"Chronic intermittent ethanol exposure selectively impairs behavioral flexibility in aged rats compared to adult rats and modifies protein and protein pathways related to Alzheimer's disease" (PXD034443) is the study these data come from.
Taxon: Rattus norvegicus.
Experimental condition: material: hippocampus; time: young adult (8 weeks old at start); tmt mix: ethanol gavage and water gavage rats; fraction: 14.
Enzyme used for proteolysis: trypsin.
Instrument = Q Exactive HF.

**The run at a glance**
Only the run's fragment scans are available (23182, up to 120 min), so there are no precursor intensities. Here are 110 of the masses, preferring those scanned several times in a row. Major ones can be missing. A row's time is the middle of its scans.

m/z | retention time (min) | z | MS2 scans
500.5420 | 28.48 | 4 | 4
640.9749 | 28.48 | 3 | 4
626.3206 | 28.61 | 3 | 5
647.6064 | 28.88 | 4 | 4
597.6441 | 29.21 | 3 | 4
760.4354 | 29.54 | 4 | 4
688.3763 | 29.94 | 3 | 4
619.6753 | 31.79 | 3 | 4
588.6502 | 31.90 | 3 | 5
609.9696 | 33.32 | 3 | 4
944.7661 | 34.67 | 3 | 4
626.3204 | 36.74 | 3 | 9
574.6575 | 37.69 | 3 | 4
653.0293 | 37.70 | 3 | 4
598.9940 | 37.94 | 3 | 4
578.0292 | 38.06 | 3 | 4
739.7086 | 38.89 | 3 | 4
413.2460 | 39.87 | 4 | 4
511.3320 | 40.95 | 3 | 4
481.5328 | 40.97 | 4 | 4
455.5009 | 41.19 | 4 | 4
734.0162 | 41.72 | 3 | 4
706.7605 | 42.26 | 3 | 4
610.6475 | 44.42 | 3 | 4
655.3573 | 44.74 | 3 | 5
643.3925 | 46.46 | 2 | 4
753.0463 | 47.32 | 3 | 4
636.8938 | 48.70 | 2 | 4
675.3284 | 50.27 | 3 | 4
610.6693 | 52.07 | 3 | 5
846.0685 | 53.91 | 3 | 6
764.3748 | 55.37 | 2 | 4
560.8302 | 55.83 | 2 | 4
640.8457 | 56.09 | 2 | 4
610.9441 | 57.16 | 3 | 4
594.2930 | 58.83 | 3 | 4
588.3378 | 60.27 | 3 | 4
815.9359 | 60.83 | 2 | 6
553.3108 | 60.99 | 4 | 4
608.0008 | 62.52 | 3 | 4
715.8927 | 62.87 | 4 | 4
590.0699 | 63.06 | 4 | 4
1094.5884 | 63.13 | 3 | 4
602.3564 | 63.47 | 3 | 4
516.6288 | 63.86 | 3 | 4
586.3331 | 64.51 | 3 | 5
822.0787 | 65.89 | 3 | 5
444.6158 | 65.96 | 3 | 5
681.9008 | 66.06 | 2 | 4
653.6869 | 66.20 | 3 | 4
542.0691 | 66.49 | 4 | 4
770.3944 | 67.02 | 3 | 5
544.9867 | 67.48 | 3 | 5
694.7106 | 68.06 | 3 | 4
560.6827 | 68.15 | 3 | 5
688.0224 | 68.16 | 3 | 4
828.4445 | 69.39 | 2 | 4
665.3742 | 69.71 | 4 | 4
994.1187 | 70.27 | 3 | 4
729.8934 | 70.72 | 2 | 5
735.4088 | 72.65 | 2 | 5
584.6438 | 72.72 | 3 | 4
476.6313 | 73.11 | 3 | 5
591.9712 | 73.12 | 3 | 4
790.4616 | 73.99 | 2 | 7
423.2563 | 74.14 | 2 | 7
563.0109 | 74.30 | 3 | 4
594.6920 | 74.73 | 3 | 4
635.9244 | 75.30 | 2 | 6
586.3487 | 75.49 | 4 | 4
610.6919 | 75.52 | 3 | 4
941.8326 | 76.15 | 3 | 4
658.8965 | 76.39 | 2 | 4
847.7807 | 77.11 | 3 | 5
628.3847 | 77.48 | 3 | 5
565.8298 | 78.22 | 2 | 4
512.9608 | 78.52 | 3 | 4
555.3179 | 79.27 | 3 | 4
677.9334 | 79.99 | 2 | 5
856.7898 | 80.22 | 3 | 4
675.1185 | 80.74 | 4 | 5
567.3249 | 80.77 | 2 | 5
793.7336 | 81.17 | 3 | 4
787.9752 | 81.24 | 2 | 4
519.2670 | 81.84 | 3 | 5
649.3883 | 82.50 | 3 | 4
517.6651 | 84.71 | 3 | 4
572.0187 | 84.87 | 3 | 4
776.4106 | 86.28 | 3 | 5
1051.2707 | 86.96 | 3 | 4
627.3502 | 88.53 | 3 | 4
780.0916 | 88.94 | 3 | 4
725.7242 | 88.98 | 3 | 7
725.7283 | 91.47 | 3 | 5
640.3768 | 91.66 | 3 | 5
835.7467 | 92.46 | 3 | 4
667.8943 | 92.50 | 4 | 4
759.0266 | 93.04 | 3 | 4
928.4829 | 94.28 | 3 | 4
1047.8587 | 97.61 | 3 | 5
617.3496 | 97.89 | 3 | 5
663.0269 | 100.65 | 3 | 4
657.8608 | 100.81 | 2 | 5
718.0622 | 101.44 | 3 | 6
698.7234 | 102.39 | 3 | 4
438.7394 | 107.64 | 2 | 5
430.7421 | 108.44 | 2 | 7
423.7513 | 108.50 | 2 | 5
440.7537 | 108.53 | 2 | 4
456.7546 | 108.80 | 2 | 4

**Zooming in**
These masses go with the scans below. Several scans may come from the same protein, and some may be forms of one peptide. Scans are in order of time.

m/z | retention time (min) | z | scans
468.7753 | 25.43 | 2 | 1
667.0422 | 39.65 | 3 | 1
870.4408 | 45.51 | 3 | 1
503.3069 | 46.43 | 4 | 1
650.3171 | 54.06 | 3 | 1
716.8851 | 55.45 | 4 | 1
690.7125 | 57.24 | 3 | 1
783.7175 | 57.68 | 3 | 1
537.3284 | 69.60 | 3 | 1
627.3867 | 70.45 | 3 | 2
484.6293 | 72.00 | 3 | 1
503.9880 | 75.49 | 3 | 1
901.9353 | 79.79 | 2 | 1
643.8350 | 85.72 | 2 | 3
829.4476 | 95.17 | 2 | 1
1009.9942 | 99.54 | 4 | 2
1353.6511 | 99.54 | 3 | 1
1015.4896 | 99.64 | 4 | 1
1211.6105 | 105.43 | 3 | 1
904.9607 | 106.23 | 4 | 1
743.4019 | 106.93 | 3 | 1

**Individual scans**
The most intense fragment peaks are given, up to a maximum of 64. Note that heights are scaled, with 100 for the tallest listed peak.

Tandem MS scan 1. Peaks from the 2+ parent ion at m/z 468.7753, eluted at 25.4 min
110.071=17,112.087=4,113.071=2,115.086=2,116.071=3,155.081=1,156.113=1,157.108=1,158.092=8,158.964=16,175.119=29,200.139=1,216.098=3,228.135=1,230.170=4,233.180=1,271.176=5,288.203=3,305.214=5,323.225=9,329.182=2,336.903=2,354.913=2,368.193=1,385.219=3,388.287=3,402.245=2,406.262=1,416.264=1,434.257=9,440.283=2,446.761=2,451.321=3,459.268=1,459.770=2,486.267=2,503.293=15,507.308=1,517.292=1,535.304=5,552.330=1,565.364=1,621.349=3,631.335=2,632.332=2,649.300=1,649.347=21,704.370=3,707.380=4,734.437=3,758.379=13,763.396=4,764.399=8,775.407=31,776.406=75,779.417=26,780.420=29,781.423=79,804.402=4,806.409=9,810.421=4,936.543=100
Marked peaks: no ion series assigned
Match: no peptide assigned

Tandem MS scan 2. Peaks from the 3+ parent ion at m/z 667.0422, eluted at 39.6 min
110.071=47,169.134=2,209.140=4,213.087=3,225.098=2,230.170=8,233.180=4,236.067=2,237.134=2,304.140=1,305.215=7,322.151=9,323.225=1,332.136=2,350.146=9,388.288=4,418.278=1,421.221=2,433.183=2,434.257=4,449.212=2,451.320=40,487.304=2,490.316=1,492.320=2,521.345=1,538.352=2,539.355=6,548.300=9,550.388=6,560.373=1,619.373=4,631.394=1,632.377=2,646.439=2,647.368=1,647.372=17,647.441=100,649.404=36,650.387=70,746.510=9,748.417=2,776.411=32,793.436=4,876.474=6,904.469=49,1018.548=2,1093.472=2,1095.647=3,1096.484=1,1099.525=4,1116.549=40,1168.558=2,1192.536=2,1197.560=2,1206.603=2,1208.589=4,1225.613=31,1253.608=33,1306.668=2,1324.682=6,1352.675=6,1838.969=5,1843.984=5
Marked peaks:
647.441 y3
904.469 b5
110.071 imm(H)
451.320 y1
1116.549 b7
1253.608 b8
776.411 b4
1225.613 a8
548.300 b2
350.146 PN(deam)H internal
746.510 y4
305.215 tag ion
876.474 a5
1324.682 a9
1352.675 b9
550.388 y2
619.373 a3
209.140 HV-CO internal
434.257 b1
1099.525 b7-NH3
213.087 PN(deam) internal
1095.647 y7
748.417 a4
237.134 HV internal
449.212 PN(deam)HV internal
647.368 b3
Match: (tmtpro)-ENVEQPN(deam)HVPVK(tmtpro)
Assignment confidence: 98%
Other possibilities: none
Protein: Phosphoinositide phospholipase C (Plcl2, F1M324)

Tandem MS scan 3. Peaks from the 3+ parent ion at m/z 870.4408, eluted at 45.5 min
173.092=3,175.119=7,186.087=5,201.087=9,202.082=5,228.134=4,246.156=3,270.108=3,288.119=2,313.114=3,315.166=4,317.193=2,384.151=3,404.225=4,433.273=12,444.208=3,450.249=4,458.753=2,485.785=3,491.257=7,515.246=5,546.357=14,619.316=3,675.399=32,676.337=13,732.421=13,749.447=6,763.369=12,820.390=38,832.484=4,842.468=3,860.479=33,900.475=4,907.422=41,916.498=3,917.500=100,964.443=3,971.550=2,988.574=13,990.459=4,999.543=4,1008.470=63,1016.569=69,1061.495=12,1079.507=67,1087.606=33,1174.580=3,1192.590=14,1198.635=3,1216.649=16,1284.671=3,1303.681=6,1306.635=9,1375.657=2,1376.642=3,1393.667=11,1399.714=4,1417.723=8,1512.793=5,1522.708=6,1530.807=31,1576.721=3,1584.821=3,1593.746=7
Marked peaks:
917.500 b6
1016.569 b7
1079.507 y12
1008.470 y11
907.422 y10
820.390 y9
860.479 b5
1087.606 b8
675.399 b3
1530.807 b12
1216.649 b9
546.357 b2
1192.590 y13
676.337 y7
988.574 a7
732.421 b4
433.273 b1
763.369 y8
1061.495 y12-H2O
1393.667 y15
201.087 AE internal
1306.635 y14
1417.723 b11
175.119 y1
1593.746 y17
491.257 y5
1303.681 b10
1522.708 y16
1512.793 b12-H2O
186.087 GQ internal
202.082 SN internal
228.134 NL internal
900.475 b6-NH3
404.225 y4
999.543 b7-NH3
990.459 y11-H2O
832.484 a5
315.166 SNL internal
1399.714 b11-H2O
1174.580 y13-H2O
1376.642 y15-NH3
619.316 y6
1576.721 y17-NH3
1198.635 b9-H2O
173.092 AT internal
246.156 y2
270.108 AES-H2O internal
842.468 b5-H2O
444.208 ESNL internal
1584.821 b13-NH3
317.193 y3
288.119 AES internal
1375.657 y15-H2O
Match: (tmtpro)-QLEGQGVAESNLATSGSGQSSAAR
Assignment confidence: 99%
Other possibilities: none
Protein: Adenomatous polyposis coli protein (Apc, P70478)

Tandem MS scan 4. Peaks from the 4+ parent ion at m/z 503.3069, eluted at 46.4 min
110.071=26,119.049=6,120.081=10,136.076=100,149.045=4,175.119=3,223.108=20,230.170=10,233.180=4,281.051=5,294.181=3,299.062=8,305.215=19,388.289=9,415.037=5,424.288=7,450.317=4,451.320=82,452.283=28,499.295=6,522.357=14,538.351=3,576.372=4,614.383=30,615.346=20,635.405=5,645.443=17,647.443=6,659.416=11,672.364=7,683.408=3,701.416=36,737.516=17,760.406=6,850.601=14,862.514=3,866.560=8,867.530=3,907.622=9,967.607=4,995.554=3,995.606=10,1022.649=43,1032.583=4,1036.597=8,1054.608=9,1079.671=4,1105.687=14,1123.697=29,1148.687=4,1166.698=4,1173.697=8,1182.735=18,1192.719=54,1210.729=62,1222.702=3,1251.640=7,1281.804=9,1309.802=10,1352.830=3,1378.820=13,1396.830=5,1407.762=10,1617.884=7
Marked peaks:
136.076 imm(Y)
451.320 y1
1210.729 b6
1192.719 b6-H2O
1022.649 b4
701.416 y3
614.383 y2
1123.697 b5
305.215 tag ion
1182.735 a6
737.516 b1
850.601 b2
1105.687 b5-H2O
1378.820 b8-H2O
1309.802 b7
907.622 b3
1281.804 a7
1396.830 b8
683.408 y3-H2O
Match: (tmtpro)-K(tmtpro)IGDTSVSYK(tmtpro)
Assignment confidence: 99%
Other possibilities: none
Protein: Lamin-B1 (Lmnb1, P70615)

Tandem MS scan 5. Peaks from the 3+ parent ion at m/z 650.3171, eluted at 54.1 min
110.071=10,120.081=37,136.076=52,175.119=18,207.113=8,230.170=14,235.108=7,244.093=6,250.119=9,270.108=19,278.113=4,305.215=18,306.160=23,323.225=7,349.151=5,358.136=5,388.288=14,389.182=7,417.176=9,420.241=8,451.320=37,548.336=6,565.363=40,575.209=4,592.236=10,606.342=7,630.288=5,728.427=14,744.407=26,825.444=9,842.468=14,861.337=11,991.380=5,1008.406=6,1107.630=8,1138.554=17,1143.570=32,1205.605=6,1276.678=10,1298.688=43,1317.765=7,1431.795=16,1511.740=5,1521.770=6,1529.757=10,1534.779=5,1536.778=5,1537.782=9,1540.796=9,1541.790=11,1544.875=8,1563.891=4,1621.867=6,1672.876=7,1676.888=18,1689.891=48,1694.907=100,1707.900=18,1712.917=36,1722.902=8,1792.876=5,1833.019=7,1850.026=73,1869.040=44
Marked peaks:
136.076 imm(Y)
565.363 y2
451.320 y1
120.081 imm(F)
270.108 PGD internal
305.215 tag ion
842.468 y4
728.427 y3
861.337 b8
592.236 b5
825.444 y4-NH3
417.176 PGDF internal
207.113 a2
235.108 b2
548.336 y2-NH3
1008.406 b9
349.151 b3
358.136 NEN internal
991.380 b9-NH3
630.288 PGDFVN internal
575.209 b5-NH3
Match: YANENPGDFVNYNK(tmtpro)
Assignment confidence: 99%
Other possibilities: none
Protein: Phosphoinositide phospholipase C (Plcl2, F1M324)

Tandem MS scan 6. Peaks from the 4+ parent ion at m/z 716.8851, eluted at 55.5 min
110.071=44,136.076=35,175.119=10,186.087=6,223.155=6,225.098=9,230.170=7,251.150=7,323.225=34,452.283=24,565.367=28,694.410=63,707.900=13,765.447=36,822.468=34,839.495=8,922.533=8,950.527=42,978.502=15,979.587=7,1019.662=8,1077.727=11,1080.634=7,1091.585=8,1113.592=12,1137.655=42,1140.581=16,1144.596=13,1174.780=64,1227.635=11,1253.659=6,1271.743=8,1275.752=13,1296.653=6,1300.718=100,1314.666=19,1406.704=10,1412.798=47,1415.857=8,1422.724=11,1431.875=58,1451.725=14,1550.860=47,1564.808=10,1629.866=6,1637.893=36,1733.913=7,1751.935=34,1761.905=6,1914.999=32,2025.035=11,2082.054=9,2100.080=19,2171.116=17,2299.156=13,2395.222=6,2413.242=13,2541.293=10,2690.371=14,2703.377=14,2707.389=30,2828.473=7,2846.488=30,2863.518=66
Marked peaks: no ion series assigned
Match: none found

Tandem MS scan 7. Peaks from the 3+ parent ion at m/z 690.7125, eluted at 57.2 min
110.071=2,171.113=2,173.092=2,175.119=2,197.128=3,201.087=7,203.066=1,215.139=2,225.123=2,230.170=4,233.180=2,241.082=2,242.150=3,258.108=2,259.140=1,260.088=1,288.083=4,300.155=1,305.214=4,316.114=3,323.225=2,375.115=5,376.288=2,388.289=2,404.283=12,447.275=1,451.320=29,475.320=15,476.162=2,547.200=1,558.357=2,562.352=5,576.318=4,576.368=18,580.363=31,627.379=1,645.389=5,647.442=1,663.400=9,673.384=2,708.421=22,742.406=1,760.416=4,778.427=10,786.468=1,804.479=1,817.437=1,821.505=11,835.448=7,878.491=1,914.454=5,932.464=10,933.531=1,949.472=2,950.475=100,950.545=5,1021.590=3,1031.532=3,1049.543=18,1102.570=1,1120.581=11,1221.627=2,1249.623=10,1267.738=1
Marked peaks:
950.475 b7
580.363 y2
451.320 y1
708.421 y3
576.368 b3
1049.543 b8
475.320 b2
404.283 b1
821.505 y4
1120.581 b9
1249.623 b10
932.464 b7-H2O
778.427 b5
663.400 b4
201.087 AE internal
835.448 b6
562.352 y2-H2O
950.545 y5
375.115 SDGD internal
645.389 b4-H2O
305.214 tag ion
288.083 DGD internal
760.416 b5-H2O
1021.590 y6
242.150 LQ internal
1031.532 b8-H2O
558.357 b3-H2O
171.113 VA internal
376.288 a1
173.092 AT internal
1221.627 a10
258.108 QE internal
203.066 SD internal
300.155 VAE internal
1102.570 b9-H2O
817.437 b6-H2O
804.479 y4-NH3
260.088 SDG internal
Match: (tmtpro)-VATSDGDVAELQEK(tmtpro)
Assignment confidence: 99%
Other possibilities: none
Protein: Myosin phosphatase Rho interacting protein (Mprip, A0A0G2JUR5)

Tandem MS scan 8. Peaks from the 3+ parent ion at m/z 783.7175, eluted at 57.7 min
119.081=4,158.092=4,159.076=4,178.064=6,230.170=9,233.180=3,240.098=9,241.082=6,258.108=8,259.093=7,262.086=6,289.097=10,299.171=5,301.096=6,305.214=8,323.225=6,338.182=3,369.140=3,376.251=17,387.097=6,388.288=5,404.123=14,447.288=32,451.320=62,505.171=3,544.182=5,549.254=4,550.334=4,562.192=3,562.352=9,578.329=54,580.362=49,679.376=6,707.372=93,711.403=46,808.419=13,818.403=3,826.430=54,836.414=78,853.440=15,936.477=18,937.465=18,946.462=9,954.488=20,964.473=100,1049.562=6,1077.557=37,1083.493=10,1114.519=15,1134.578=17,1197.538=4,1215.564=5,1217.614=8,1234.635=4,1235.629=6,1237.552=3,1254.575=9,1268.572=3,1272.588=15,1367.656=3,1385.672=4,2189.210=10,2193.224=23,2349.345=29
Marked peaks:
964.473 b6
707.372 b4
836.414 b5
451.320 y1
826.430 y4
578.329 b3
580.362 y2
711.403 y3
1077.557 b7
447.288 b2
954.488 y5
937.465 y5-NH3
936.477 y5-H2O
1134.578 b8
376.251 b1
1114.519 y6
1272.588 y8
404.123 C(cam)QD internal
808.419 y4-H2O
289.097 C(cam)Q internal
1254.575 y8-H2O
562.352 y2-H2O
240.098 EQ-H2O internal
946.462 b6-H2O
1217.614 b9-H2O
305.214 tag ion
258.108 EQ internal
259.093 EE internal
1049.562 a7
679.376 a4
1235.629 b9
262.086 TC(cam) internal
241.082 EE-H2O internal
299.171 QLG internal
1215.564 y7
550.334 a3
159.076 GT internal
549.254 y6-NH3(2+)
1385.672 y9
1367.656 y9-H2O
505.171 TC(cam)QD internal
818.403 b5-H2O
Match: (tmtpro)-AAMEEQLGTC(cam)QDMEK(tmtpro)
Assignment confidence: 99%
Other possibilities: none
Protein: Adenomatous polyposis coli protein (Apc, P70478)

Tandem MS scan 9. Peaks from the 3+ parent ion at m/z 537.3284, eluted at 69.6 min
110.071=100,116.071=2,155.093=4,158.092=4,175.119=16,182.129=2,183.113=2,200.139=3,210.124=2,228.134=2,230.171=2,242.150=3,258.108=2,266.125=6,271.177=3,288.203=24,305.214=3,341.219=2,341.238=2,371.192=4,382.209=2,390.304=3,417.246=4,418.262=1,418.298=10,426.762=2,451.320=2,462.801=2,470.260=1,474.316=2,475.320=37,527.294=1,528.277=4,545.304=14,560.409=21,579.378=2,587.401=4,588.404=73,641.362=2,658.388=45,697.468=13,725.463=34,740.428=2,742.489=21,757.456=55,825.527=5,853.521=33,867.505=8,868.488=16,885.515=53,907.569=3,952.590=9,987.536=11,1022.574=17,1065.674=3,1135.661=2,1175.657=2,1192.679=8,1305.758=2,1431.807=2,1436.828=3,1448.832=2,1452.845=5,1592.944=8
Marked peaks:
110.071 imm(H)
588.404 b3
757.456 y6
885.515 y7
658.388 y5
475.320 b2
725.463 b4
853.521 b5
288.203 y2
560.409 a3
1022.574 y8
175.119 y1
868.488 y7-NH3
545.304 y4
697.468 a4
418.298 b1
952.590 b6
867.505 y7-H2O
1192.679 y10
266.125 HQ internal
825.527 a5
528.277 y4-NH3
158.092 y1-NH3
417.246 y3
371.192 LQE internal
1065.674 b7
242.150 LQ internal
200.139 QV-CO internal
390.304 a1
271.177 y2-NH3
305.214 tag ion
258.108 QE internal
1305.758 b9-NH3
228.134 QV internal
641.362 y5-NH3
1135.661 y9
341.219 QVL internal
740.428 y6-NH3
1175.657 y10-NH3
470.260 VLQE internal
527.294 y4-H2O
418.262 b5-H2O(2+)
Match: (tmtpro)-LGLHQVLQELR
Assignment confidence: 99%
Other possibilities: none
Protein: Protein diaphanous homolog 1 (Diaph1, F1M775)

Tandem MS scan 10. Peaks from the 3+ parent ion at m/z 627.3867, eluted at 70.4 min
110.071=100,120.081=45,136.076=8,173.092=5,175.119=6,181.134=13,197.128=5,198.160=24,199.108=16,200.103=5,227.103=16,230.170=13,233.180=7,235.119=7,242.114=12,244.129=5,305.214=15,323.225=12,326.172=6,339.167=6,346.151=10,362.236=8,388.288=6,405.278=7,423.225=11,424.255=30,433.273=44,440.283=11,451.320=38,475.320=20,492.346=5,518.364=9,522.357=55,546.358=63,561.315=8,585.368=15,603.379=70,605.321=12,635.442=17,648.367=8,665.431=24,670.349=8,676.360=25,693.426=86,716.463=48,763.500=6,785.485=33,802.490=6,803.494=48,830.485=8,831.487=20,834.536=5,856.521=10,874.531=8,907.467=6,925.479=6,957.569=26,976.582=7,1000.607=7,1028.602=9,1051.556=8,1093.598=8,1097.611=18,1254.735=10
Marked peaks:
603.379 b3
522.357 y2
803.494 b5
716.463 b4
451.320 y1
785.485 b5-H2O
957.569 b7-H2O
475.320 b2
635.442 y3
305.214 tag ion
585.368 b3-H2O
856.521 b6-H2O
1028.602 b8-H2O
874.531 b6
362.236 b1
763.500 y4
834.536 y5
244.129 ATA internal
Match: (tmtpro)-GLQLSATAAQIAK(tmtpro)
Assignment confidence: 99%
Other possibilities: none
Protein: Adenomatous polyposis coli protein (Apc, P70478)

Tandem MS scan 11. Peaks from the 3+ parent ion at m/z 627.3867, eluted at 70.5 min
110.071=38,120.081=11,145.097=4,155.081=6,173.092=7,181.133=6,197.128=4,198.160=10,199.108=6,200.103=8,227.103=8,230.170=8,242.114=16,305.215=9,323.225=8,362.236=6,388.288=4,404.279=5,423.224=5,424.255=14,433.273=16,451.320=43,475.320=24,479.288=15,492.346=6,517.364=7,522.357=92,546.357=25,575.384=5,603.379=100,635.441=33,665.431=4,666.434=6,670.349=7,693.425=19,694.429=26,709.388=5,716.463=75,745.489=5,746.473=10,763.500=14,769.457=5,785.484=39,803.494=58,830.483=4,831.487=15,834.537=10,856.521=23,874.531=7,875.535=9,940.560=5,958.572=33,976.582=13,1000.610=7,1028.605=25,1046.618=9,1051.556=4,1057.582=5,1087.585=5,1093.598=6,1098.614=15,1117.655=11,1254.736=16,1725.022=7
The same precursor as scan 10 and at about the same time. Recurring here: that scan's b4, b5, b6, y1, y2, y3, y4 and y5.
Marked peaks:
603.379 b3
522.357 y2
716.463 b4
803.494 b5
451.320 y1
785.484 b5-H2O
635.441 y3
1028.605 b8-H2O
475.320 b2
856.521 b6-H2O
763.500 y4
1117.655 b9
746.473 y4-NH3
834.537 y5
305.215 tag ion
1046.618 b8
200.103 AQ internal
173.092 AT internal
874.531 b6
362.236 b1
155.081 AT-H2O internal
745.489 y4-H2O
575.384 a3
145.097 AT-CO internal
Match: (tmtpro)-GLQLSATAAQIAK(tmtpro)
Assignment confidence: 99%
Other possibilities: none
Protein: Adenomatous polyposis coli protein (Apc, P70478)

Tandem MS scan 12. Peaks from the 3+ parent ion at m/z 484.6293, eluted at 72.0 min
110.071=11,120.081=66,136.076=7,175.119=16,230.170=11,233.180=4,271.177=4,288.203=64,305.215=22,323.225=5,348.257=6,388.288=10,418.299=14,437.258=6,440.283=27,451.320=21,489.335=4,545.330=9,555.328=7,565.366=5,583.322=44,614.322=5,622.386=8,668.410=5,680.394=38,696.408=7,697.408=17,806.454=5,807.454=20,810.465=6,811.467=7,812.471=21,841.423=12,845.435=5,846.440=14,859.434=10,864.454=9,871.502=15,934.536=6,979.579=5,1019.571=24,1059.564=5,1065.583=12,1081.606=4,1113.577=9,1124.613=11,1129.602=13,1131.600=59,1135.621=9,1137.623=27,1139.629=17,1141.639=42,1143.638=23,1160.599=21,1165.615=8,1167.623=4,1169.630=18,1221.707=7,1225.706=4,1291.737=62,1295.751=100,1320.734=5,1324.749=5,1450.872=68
Marked peaks: no ion series assigned
Match: unassigned

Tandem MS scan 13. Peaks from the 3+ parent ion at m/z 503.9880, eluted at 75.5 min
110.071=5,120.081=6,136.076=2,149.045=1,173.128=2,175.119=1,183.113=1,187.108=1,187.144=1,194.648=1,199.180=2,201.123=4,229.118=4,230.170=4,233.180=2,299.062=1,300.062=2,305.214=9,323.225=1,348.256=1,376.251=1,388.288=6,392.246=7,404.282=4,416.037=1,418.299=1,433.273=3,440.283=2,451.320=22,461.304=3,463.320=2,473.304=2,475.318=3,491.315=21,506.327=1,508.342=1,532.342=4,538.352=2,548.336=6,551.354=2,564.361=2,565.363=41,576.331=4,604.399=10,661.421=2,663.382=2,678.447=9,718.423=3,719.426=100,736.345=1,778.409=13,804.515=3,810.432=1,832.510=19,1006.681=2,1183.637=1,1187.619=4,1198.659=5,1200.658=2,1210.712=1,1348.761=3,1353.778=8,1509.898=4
Marked peaks:
719.426 b4
565.363 y2
451.320 y1
491.315 b2
832.510 b5
604.399 b3
678.447 y3
305.214 tag ion
392.246 b1
548.336 y2-NH3
229.118 ID internal
201.123 ID-CO internal
804.515 a5
463.320 a2
473.304 b2-H2O
661.421 y3-NH3
Match: (tmtpro)-SVIDIINK(tmtpro)
Assignment confidence: 99%
Other possibilities: none
Protein: Phosphoinositide phospholipase C (Plcl2, F1M324)

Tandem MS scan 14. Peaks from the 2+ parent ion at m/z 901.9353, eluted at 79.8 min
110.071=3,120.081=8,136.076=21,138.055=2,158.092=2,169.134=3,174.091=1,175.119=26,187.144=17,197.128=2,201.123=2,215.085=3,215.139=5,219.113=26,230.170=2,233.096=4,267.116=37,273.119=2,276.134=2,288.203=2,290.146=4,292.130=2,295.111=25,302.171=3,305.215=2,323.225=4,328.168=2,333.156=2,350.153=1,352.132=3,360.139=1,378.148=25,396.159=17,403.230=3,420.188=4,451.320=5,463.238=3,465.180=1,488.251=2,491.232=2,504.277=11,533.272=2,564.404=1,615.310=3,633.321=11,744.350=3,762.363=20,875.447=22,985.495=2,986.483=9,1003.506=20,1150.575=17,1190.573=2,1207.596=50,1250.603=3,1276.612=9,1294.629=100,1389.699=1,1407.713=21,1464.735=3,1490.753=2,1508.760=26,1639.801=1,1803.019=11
Marked peaks: no ion series assigned
Match: no confident match

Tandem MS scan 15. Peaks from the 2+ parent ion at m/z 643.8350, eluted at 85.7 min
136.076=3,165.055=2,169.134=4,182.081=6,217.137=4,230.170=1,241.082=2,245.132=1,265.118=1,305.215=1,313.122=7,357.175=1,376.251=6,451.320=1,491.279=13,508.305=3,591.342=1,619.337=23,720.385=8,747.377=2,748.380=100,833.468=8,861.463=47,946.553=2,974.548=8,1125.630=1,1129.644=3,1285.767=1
Marked peaks:
748.380 b4
861.463 b5
619.337 b3
491.279 b2
974.548 b6
720.385 a4
833.468 a5
313.122 y2
376.251 b1
182.081 y1
217.137 LM-CO internal
136.076 imm(Y)
946.553 a6
245.132 LM internal
305.215 tag ion
591.342 a3
Match: (tmtpro)-ADQELLMY
Assignment confidence: 99%
Other possibilities: none
Protein: Guanine nucleotide-binding protein G(I)/G(S)/G(T) subunit beta-2 (Gnb2, P54313)

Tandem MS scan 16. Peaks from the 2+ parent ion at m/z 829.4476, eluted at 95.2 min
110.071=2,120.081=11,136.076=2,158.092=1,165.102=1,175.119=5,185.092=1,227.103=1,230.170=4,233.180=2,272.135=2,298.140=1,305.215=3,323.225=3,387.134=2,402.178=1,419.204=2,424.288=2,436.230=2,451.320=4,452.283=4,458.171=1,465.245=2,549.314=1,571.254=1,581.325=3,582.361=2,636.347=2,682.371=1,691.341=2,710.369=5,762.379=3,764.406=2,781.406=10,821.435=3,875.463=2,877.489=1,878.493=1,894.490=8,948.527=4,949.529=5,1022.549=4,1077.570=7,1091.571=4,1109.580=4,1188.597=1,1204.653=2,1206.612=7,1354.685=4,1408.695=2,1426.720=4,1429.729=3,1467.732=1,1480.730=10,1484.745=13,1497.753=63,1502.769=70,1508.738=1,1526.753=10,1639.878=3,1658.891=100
Marked peaks:
120.081 imm(F)
781.406 b4
894.490 b5
1077.570 y9
1206.612 y10
710.369 b3
175.119 y1
1109.580 b7
1091.571 b7-H2O
948.527 y8
1022.549 b6
452.283 b1
305.215 tag ion
581.325 b2
636.347 y5
764.406 y6
424.288 a1
272.135 y2-NH3
1204.653 b8-H2O
419.204 y3-NH3
436.230 y3
877.489 y7
549.314 y4
682.371 a3
1188.597 y10-H2O
158.092 y1-NH3
Match: (tmtpro)-FEEALQSIFNR
Assignment confidence: 99%
Other possibilities: none
Protein: Unconventional myosin-Id (Myo1d, Q63357)

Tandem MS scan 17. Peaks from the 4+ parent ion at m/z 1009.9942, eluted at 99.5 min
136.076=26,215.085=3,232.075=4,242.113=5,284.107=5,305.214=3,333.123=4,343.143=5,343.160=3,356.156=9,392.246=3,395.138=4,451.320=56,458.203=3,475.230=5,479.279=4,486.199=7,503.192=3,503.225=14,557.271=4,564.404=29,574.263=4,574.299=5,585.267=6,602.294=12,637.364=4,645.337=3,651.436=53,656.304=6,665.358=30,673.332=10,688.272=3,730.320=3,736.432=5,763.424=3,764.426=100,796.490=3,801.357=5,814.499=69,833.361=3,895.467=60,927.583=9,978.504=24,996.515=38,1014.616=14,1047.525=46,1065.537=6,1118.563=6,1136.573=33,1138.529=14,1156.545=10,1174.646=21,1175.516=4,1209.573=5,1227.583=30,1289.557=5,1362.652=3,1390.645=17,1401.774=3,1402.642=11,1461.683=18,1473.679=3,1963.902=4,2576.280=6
Marked peaks:
764.426 b4
814.499 y4
895.467 b5
451.320 y1
651.436 y3
996.515 b6
1227.583 b8
665.358 b3
564.404 y2
136.076 imm(Y)
978.504 b6-H2O
1174.646 y7
1461.683 b10
1390.645 b9
503.225 PSGNF internal
1014.616 y6
1138.529 b7-H2O
602.294 PSGNFV internal
1156.545 b7
356.156 PSGN internal
927.583 y5
2576.280 y21
242.113 PSG internal
1209.573 b8-H2O
736.432 a4
333.123 TC(cam)A internal
479.279 b2
395.138 C(cam)AY internal
637.364 a3
232.075 C(cam)A internal
1963.902 b15
1362.652 a9
503.192 DNIC(cam) internal
796.490 y4-H2O
343.160 LDN internal
392.246 b1
305.214 tag ion
1401.774 y9
Match: (tmtpro)-SSWVMTC(cam)AYAPSGNFVAC(cam)GGLDNIC(cam)SIYSLK(tmtpro)
Assignment confidence: 99%
Other possibilities: none
Protein: Guanine nucleotide-binding protein G(I)/G(S)/G(T) subunit beta-2 (Gnb2, P54313)

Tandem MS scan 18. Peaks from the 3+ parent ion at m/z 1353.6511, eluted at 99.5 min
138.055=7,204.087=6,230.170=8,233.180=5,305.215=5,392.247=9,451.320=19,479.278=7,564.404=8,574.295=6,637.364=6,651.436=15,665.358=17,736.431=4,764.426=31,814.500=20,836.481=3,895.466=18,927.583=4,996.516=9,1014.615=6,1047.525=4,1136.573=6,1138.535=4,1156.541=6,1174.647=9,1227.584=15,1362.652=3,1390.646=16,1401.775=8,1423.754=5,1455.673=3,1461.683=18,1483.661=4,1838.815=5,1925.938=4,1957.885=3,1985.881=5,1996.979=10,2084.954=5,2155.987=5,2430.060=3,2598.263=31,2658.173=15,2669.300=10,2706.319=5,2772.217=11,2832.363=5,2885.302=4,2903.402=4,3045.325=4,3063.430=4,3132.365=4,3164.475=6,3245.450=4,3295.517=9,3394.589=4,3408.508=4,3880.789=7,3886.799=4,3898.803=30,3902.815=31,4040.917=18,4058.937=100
Marked peaks: no ion series assigned
Match: no peptide assigned

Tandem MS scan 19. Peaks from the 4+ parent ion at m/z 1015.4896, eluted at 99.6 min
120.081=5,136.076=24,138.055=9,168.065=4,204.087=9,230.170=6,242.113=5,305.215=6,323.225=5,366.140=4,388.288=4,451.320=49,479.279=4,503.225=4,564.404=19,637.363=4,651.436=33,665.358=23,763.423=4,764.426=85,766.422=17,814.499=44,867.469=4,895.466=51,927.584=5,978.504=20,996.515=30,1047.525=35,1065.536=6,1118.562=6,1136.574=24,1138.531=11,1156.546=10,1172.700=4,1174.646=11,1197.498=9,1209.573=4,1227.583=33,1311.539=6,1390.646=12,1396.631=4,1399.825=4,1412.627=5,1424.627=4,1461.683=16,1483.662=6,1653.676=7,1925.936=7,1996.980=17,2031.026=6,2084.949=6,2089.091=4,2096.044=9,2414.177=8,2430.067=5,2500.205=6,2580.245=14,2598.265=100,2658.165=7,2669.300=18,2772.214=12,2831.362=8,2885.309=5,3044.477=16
Compared with scan 17, this peptide measures about 21.98 Da heavier. The peaks in common include that scan's b9, b10, y1, y2, y3, y4, y5 and y7. Moved by the same mass: that scan's y21 to 2598.265.
Marked peaks:
2598.265 y21
764.426 b4
895.466 b5
451.320 y1
814.499 y4
1227.583 b8
651.436 y3
996.515 b6
136.076 imm(Y)
665.358 b3
978.504 b6-H2O
564.404 y2
2669.300 y22
1996.980 y15
1461.683 b10
2580.245 y21-H2O
2772.214 b23
1390.646 b9
1174.646 y7
1138.531 b7-H2O
1156.546 b7
2096.044 y16
2414.177 y19
1925.936 y14
2658.165 b22
305.215 tag ion
120.081 imm(F)
927.584 y5
2885.309 b24
242.113 PSG internal
1209.573 b8-H2O
637.363 a3
867.469 a5
503.225 PSGNF internal
479.279 b2
Match: (tmtpro)-SSWVMTC(cam)AYAPSGNFVAC(cam)GGLDNIC(cam)SIYSLK(tmtpro) plus a sodium ion in place of a proton (+21.982 Da), site not determined
Assignment confidence: 90%
Other possibilities: none
Protein: Guanine nucleotide-binding protein G(I)/G(S)/G(T) subunit beta-2 (Gnb2, P54313)

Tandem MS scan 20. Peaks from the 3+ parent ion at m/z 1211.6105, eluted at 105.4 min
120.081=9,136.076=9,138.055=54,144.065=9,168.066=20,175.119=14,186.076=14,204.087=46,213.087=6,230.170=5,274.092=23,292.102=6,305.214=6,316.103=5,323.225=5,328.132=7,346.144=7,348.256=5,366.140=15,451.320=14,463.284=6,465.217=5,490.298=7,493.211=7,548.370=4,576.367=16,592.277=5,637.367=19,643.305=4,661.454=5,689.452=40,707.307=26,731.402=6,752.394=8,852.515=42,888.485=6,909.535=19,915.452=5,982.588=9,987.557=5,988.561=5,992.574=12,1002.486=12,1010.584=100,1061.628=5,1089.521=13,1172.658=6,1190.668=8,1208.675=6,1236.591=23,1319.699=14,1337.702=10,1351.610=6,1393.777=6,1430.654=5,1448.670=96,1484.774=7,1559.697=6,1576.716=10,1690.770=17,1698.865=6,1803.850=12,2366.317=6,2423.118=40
Marked peaks:
1010.584 b7
1448.670 y12
852.515 b5
689.452 b4
707.307 PTM(ox)FVD internal
1236.591 y10
637.367 y5
909.535 b6
1690.770 y14
576.367 b3
175.119 y1
1089.521 y9
992.574 b7-H2O
1002.486 y8
1803.850 y15
1576.716 y13
1337.702 b10-H2O
136.076 imm(Y)
982.588 a7
120.081 imm(F)
1190.668 b9-H2O
752.394 y6
493.211 PTM(ox)F internal
1484.774 b11-H2O
346.144 PTM(ox) internal
328.132 PTM(ox)-H2O internal
490.298 y4
213.087 PD internal
1351.610 y11
1559.697 y13-NH3
1698.865 b13-H2O
463.284 b2
1208.675 b9
305.214 tag ion
661.454 a4
592.277 PTM(ox)FV internal
1430.654 y12-H2O
915.452 y7
548.370 a3
Match: (tmtpro)-GTLLYGTPTM(ox)FVDILNQPDFSSYDFTTIR
Assignment confidence: 99%
Other possibilities: none
Protein: Medium-chain acyl-CoA ligase ACSF2, mitochondrial (Acsf2, Q499N5)

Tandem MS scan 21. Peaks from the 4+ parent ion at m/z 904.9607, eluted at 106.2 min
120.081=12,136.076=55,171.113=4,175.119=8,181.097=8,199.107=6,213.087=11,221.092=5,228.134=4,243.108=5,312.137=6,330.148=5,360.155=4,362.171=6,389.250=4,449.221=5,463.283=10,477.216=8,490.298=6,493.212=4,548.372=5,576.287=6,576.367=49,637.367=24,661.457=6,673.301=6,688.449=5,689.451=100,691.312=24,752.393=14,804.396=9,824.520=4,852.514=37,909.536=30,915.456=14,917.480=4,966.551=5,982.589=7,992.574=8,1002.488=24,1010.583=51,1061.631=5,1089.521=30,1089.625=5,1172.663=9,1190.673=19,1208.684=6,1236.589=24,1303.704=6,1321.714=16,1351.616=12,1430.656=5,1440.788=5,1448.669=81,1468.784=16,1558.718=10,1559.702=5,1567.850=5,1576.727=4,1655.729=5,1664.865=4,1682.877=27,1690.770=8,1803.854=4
Compared with scan 20, this peptide measures about 16.00 Da lighter. Recurring here: scan 20's y8, y9, y10, y11, y12, y13, y14 and y15.
Marked peaks:
689.451 b4
1448.669 y12
136.076 imm(Y)
1010.583 b7
576.367 b3
852.514 b5
909.536 b6
1089.521 y9
1682.877 b13-H2O
691.312 PTMFVD internal
1236.589 y10
637.367 y5
1002.488 y8
1190.673 b9-H2O
1468.784 b11-H2O
1321.714 b10-H2O
752.393 y6
915.456 y7
120.081 imm(F)
1351.616 y11
213.087 PD internal
1558.718 y13-H2O
463.283 b2
992.574 b7-H2O
181.097 TP-H2O internal
477.216 PTMF internal
175.119 y1
1690.770 y14
982.589 a7
576.287 PTMFV internal
199.107 TP internal
661.457 a4
362.171 FVD internal
490.298 y4
1208.684 b9
312.137 PTM-H2O internal
243.108 NQ internal
330.148 PTM internal
1567.850 b12-H2O
1430.656 y12-H2O
548.372 a3
1089.625 b8-H2O
221.092 YG internal
1559.702 y13-NH3
1576.727 y13
1803.854 y15
171.113 TP-CO internal
389.250 y3
360.155 PDF internal
493.212 MFVD internal
824.520 a5
228.134 LN internal
Match: (tmtpro)-GTLLYGTPTMFVDILNQPDFSSYDFTTIR
Assignment confidence: 99%
Other possibilities: none
Protein: Medium-chain acyl-CoA ligase ACSF2, mitochondrial (Acsf2, Q499N5)

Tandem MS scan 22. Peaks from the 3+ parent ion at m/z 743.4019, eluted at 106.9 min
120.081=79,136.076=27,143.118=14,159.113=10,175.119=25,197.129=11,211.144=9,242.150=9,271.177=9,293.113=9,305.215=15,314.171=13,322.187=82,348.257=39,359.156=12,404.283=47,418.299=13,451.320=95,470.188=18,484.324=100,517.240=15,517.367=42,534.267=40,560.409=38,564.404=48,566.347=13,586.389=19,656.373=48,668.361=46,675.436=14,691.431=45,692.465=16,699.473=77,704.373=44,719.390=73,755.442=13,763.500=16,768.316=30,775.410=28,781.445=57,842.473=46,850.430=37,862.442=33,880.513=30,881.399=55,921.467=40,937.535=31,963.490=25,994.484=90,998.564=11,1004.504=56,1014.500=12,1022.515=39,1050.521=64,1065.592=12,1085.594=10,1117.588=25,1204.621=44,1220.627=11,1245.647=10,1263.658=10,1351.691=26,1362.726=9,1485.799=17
Marked peaks:
322.187 y2
120.081 imm(F)
1050.521 y10
781.445 b4
404.283 b1
668.361 b3
704.373 y6
517.367 b2
534.267 y4
862.442 y8
937.535 b6
880.513 b5
775.410 y7
963.490 y9
175.119 y1
305.215 tag ion
517.240 y4-NH3
1065.592 b8
1220.627 y12
242.150 AGI internal
Match: (tmtpro)-VIC(triox)LVGAGISTSAGIPDFR
Assignment confidence: 90%
Other possibilities: none
Protein: NAD-dependent protein deacetylase sirtuin-2 (Sirt2, Q5RJQ4)

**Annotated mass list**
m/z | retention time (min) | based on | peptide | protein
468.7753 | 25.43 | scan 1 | no label | -
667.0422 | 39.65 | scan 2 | (tmtpro)-ENVEQPN(deam)HVPVK(tmtpro) | Plcl2
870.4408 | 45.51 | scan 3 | (tmtpro)-QLEGQGVAESNLATSGSGQSSAAR | Apc
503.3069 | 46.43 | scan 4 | (tmtpro)-K(tmtpro)IGDTSVSYK(tmtpro) | Lmnb1
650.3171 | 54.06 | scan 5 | YANENPGDFVNYNK(tmtpro) | Plcl2
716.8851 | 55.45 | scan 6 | no label | -
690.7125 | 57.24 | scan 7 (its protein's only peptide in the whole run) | (tmtpro)-VATSDGDVAELQEK(tmtpro) | Mprip (rests on one peptide)
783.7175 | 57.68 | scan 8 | (tmtpro)-AAMEEQLGTC(cam)QDMEK(tmtpro) | Apc
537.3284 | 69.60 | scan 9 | (tmtpro)-LGLHQVLQELR | Diaph1
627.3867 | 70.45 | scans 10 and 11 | (tmtpro)-GLQLSATAAQIAK(tmtpro) | Apc
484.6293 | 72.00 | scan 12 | no label | -
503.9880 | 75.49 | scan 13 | (tmtpro)-SVIDIINK(tmtpro) | Plcl2
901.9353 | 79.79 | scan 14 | no label | -
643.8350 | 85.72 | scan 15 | (tmtpro)-ADQELLMY | Gnb2
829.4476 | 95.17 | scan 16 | (tmtpro)-FEEALQSIFNR | Myo1d
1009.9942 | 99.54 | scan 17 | (tmtpro)-SSWVMTC(cam)AYAPSGNFVAC(cam)GGLDNIC(cam)SIYSLK(tmtpro) | Gnb2
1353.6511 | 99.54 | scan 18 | no label | -
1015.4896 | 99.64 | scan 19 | (tmtpro)-SSWVMTC(cam)AYAPSGNFVAC(cam)GGLDNIC(cam)SIYSLK(tmtpro), carrying a sodium ion in place of a proton (+21.982 Da) at an undetermined site | Gnb2
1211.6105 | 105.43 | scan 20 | (tmtpro)-GTLLYGTPTM(ox)FVDILNQPDFSSYDFTTIR | Acsf2
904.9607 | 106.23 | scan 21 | (tmtpro)-GTLLYGTPTMFVDILNQPDFSSYDFTTIR | Acsf2
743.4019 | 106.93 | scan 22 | (tmtpro)-VIC(triox)LVGAGISTSAGIPDFR | Sirt2

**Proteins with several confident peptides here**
- Scans 2, 5 and 13: 3 peptides of Phosphoinositide phospholipase C (Plcl2, F1M324). These scans cover residues 499-506, 600-611 and 657-670 of its 1128 residues.
- Scans 3, 8, 10 and 11: 3 peptides of Adenomatous polyposis coli protein (Apc, P70478). These scans cover residues 196-210, 258-281 and 875-887 of its 2842 residues.
- Scans 15, 17 and 19: 2 peptides of Guanine nucleotide-binding protein G(I)/G(S)/G(T) subunit beta-2 (Gnb2, P54313). These scans cover residues 97-127 and 257-264 of its 340 residues.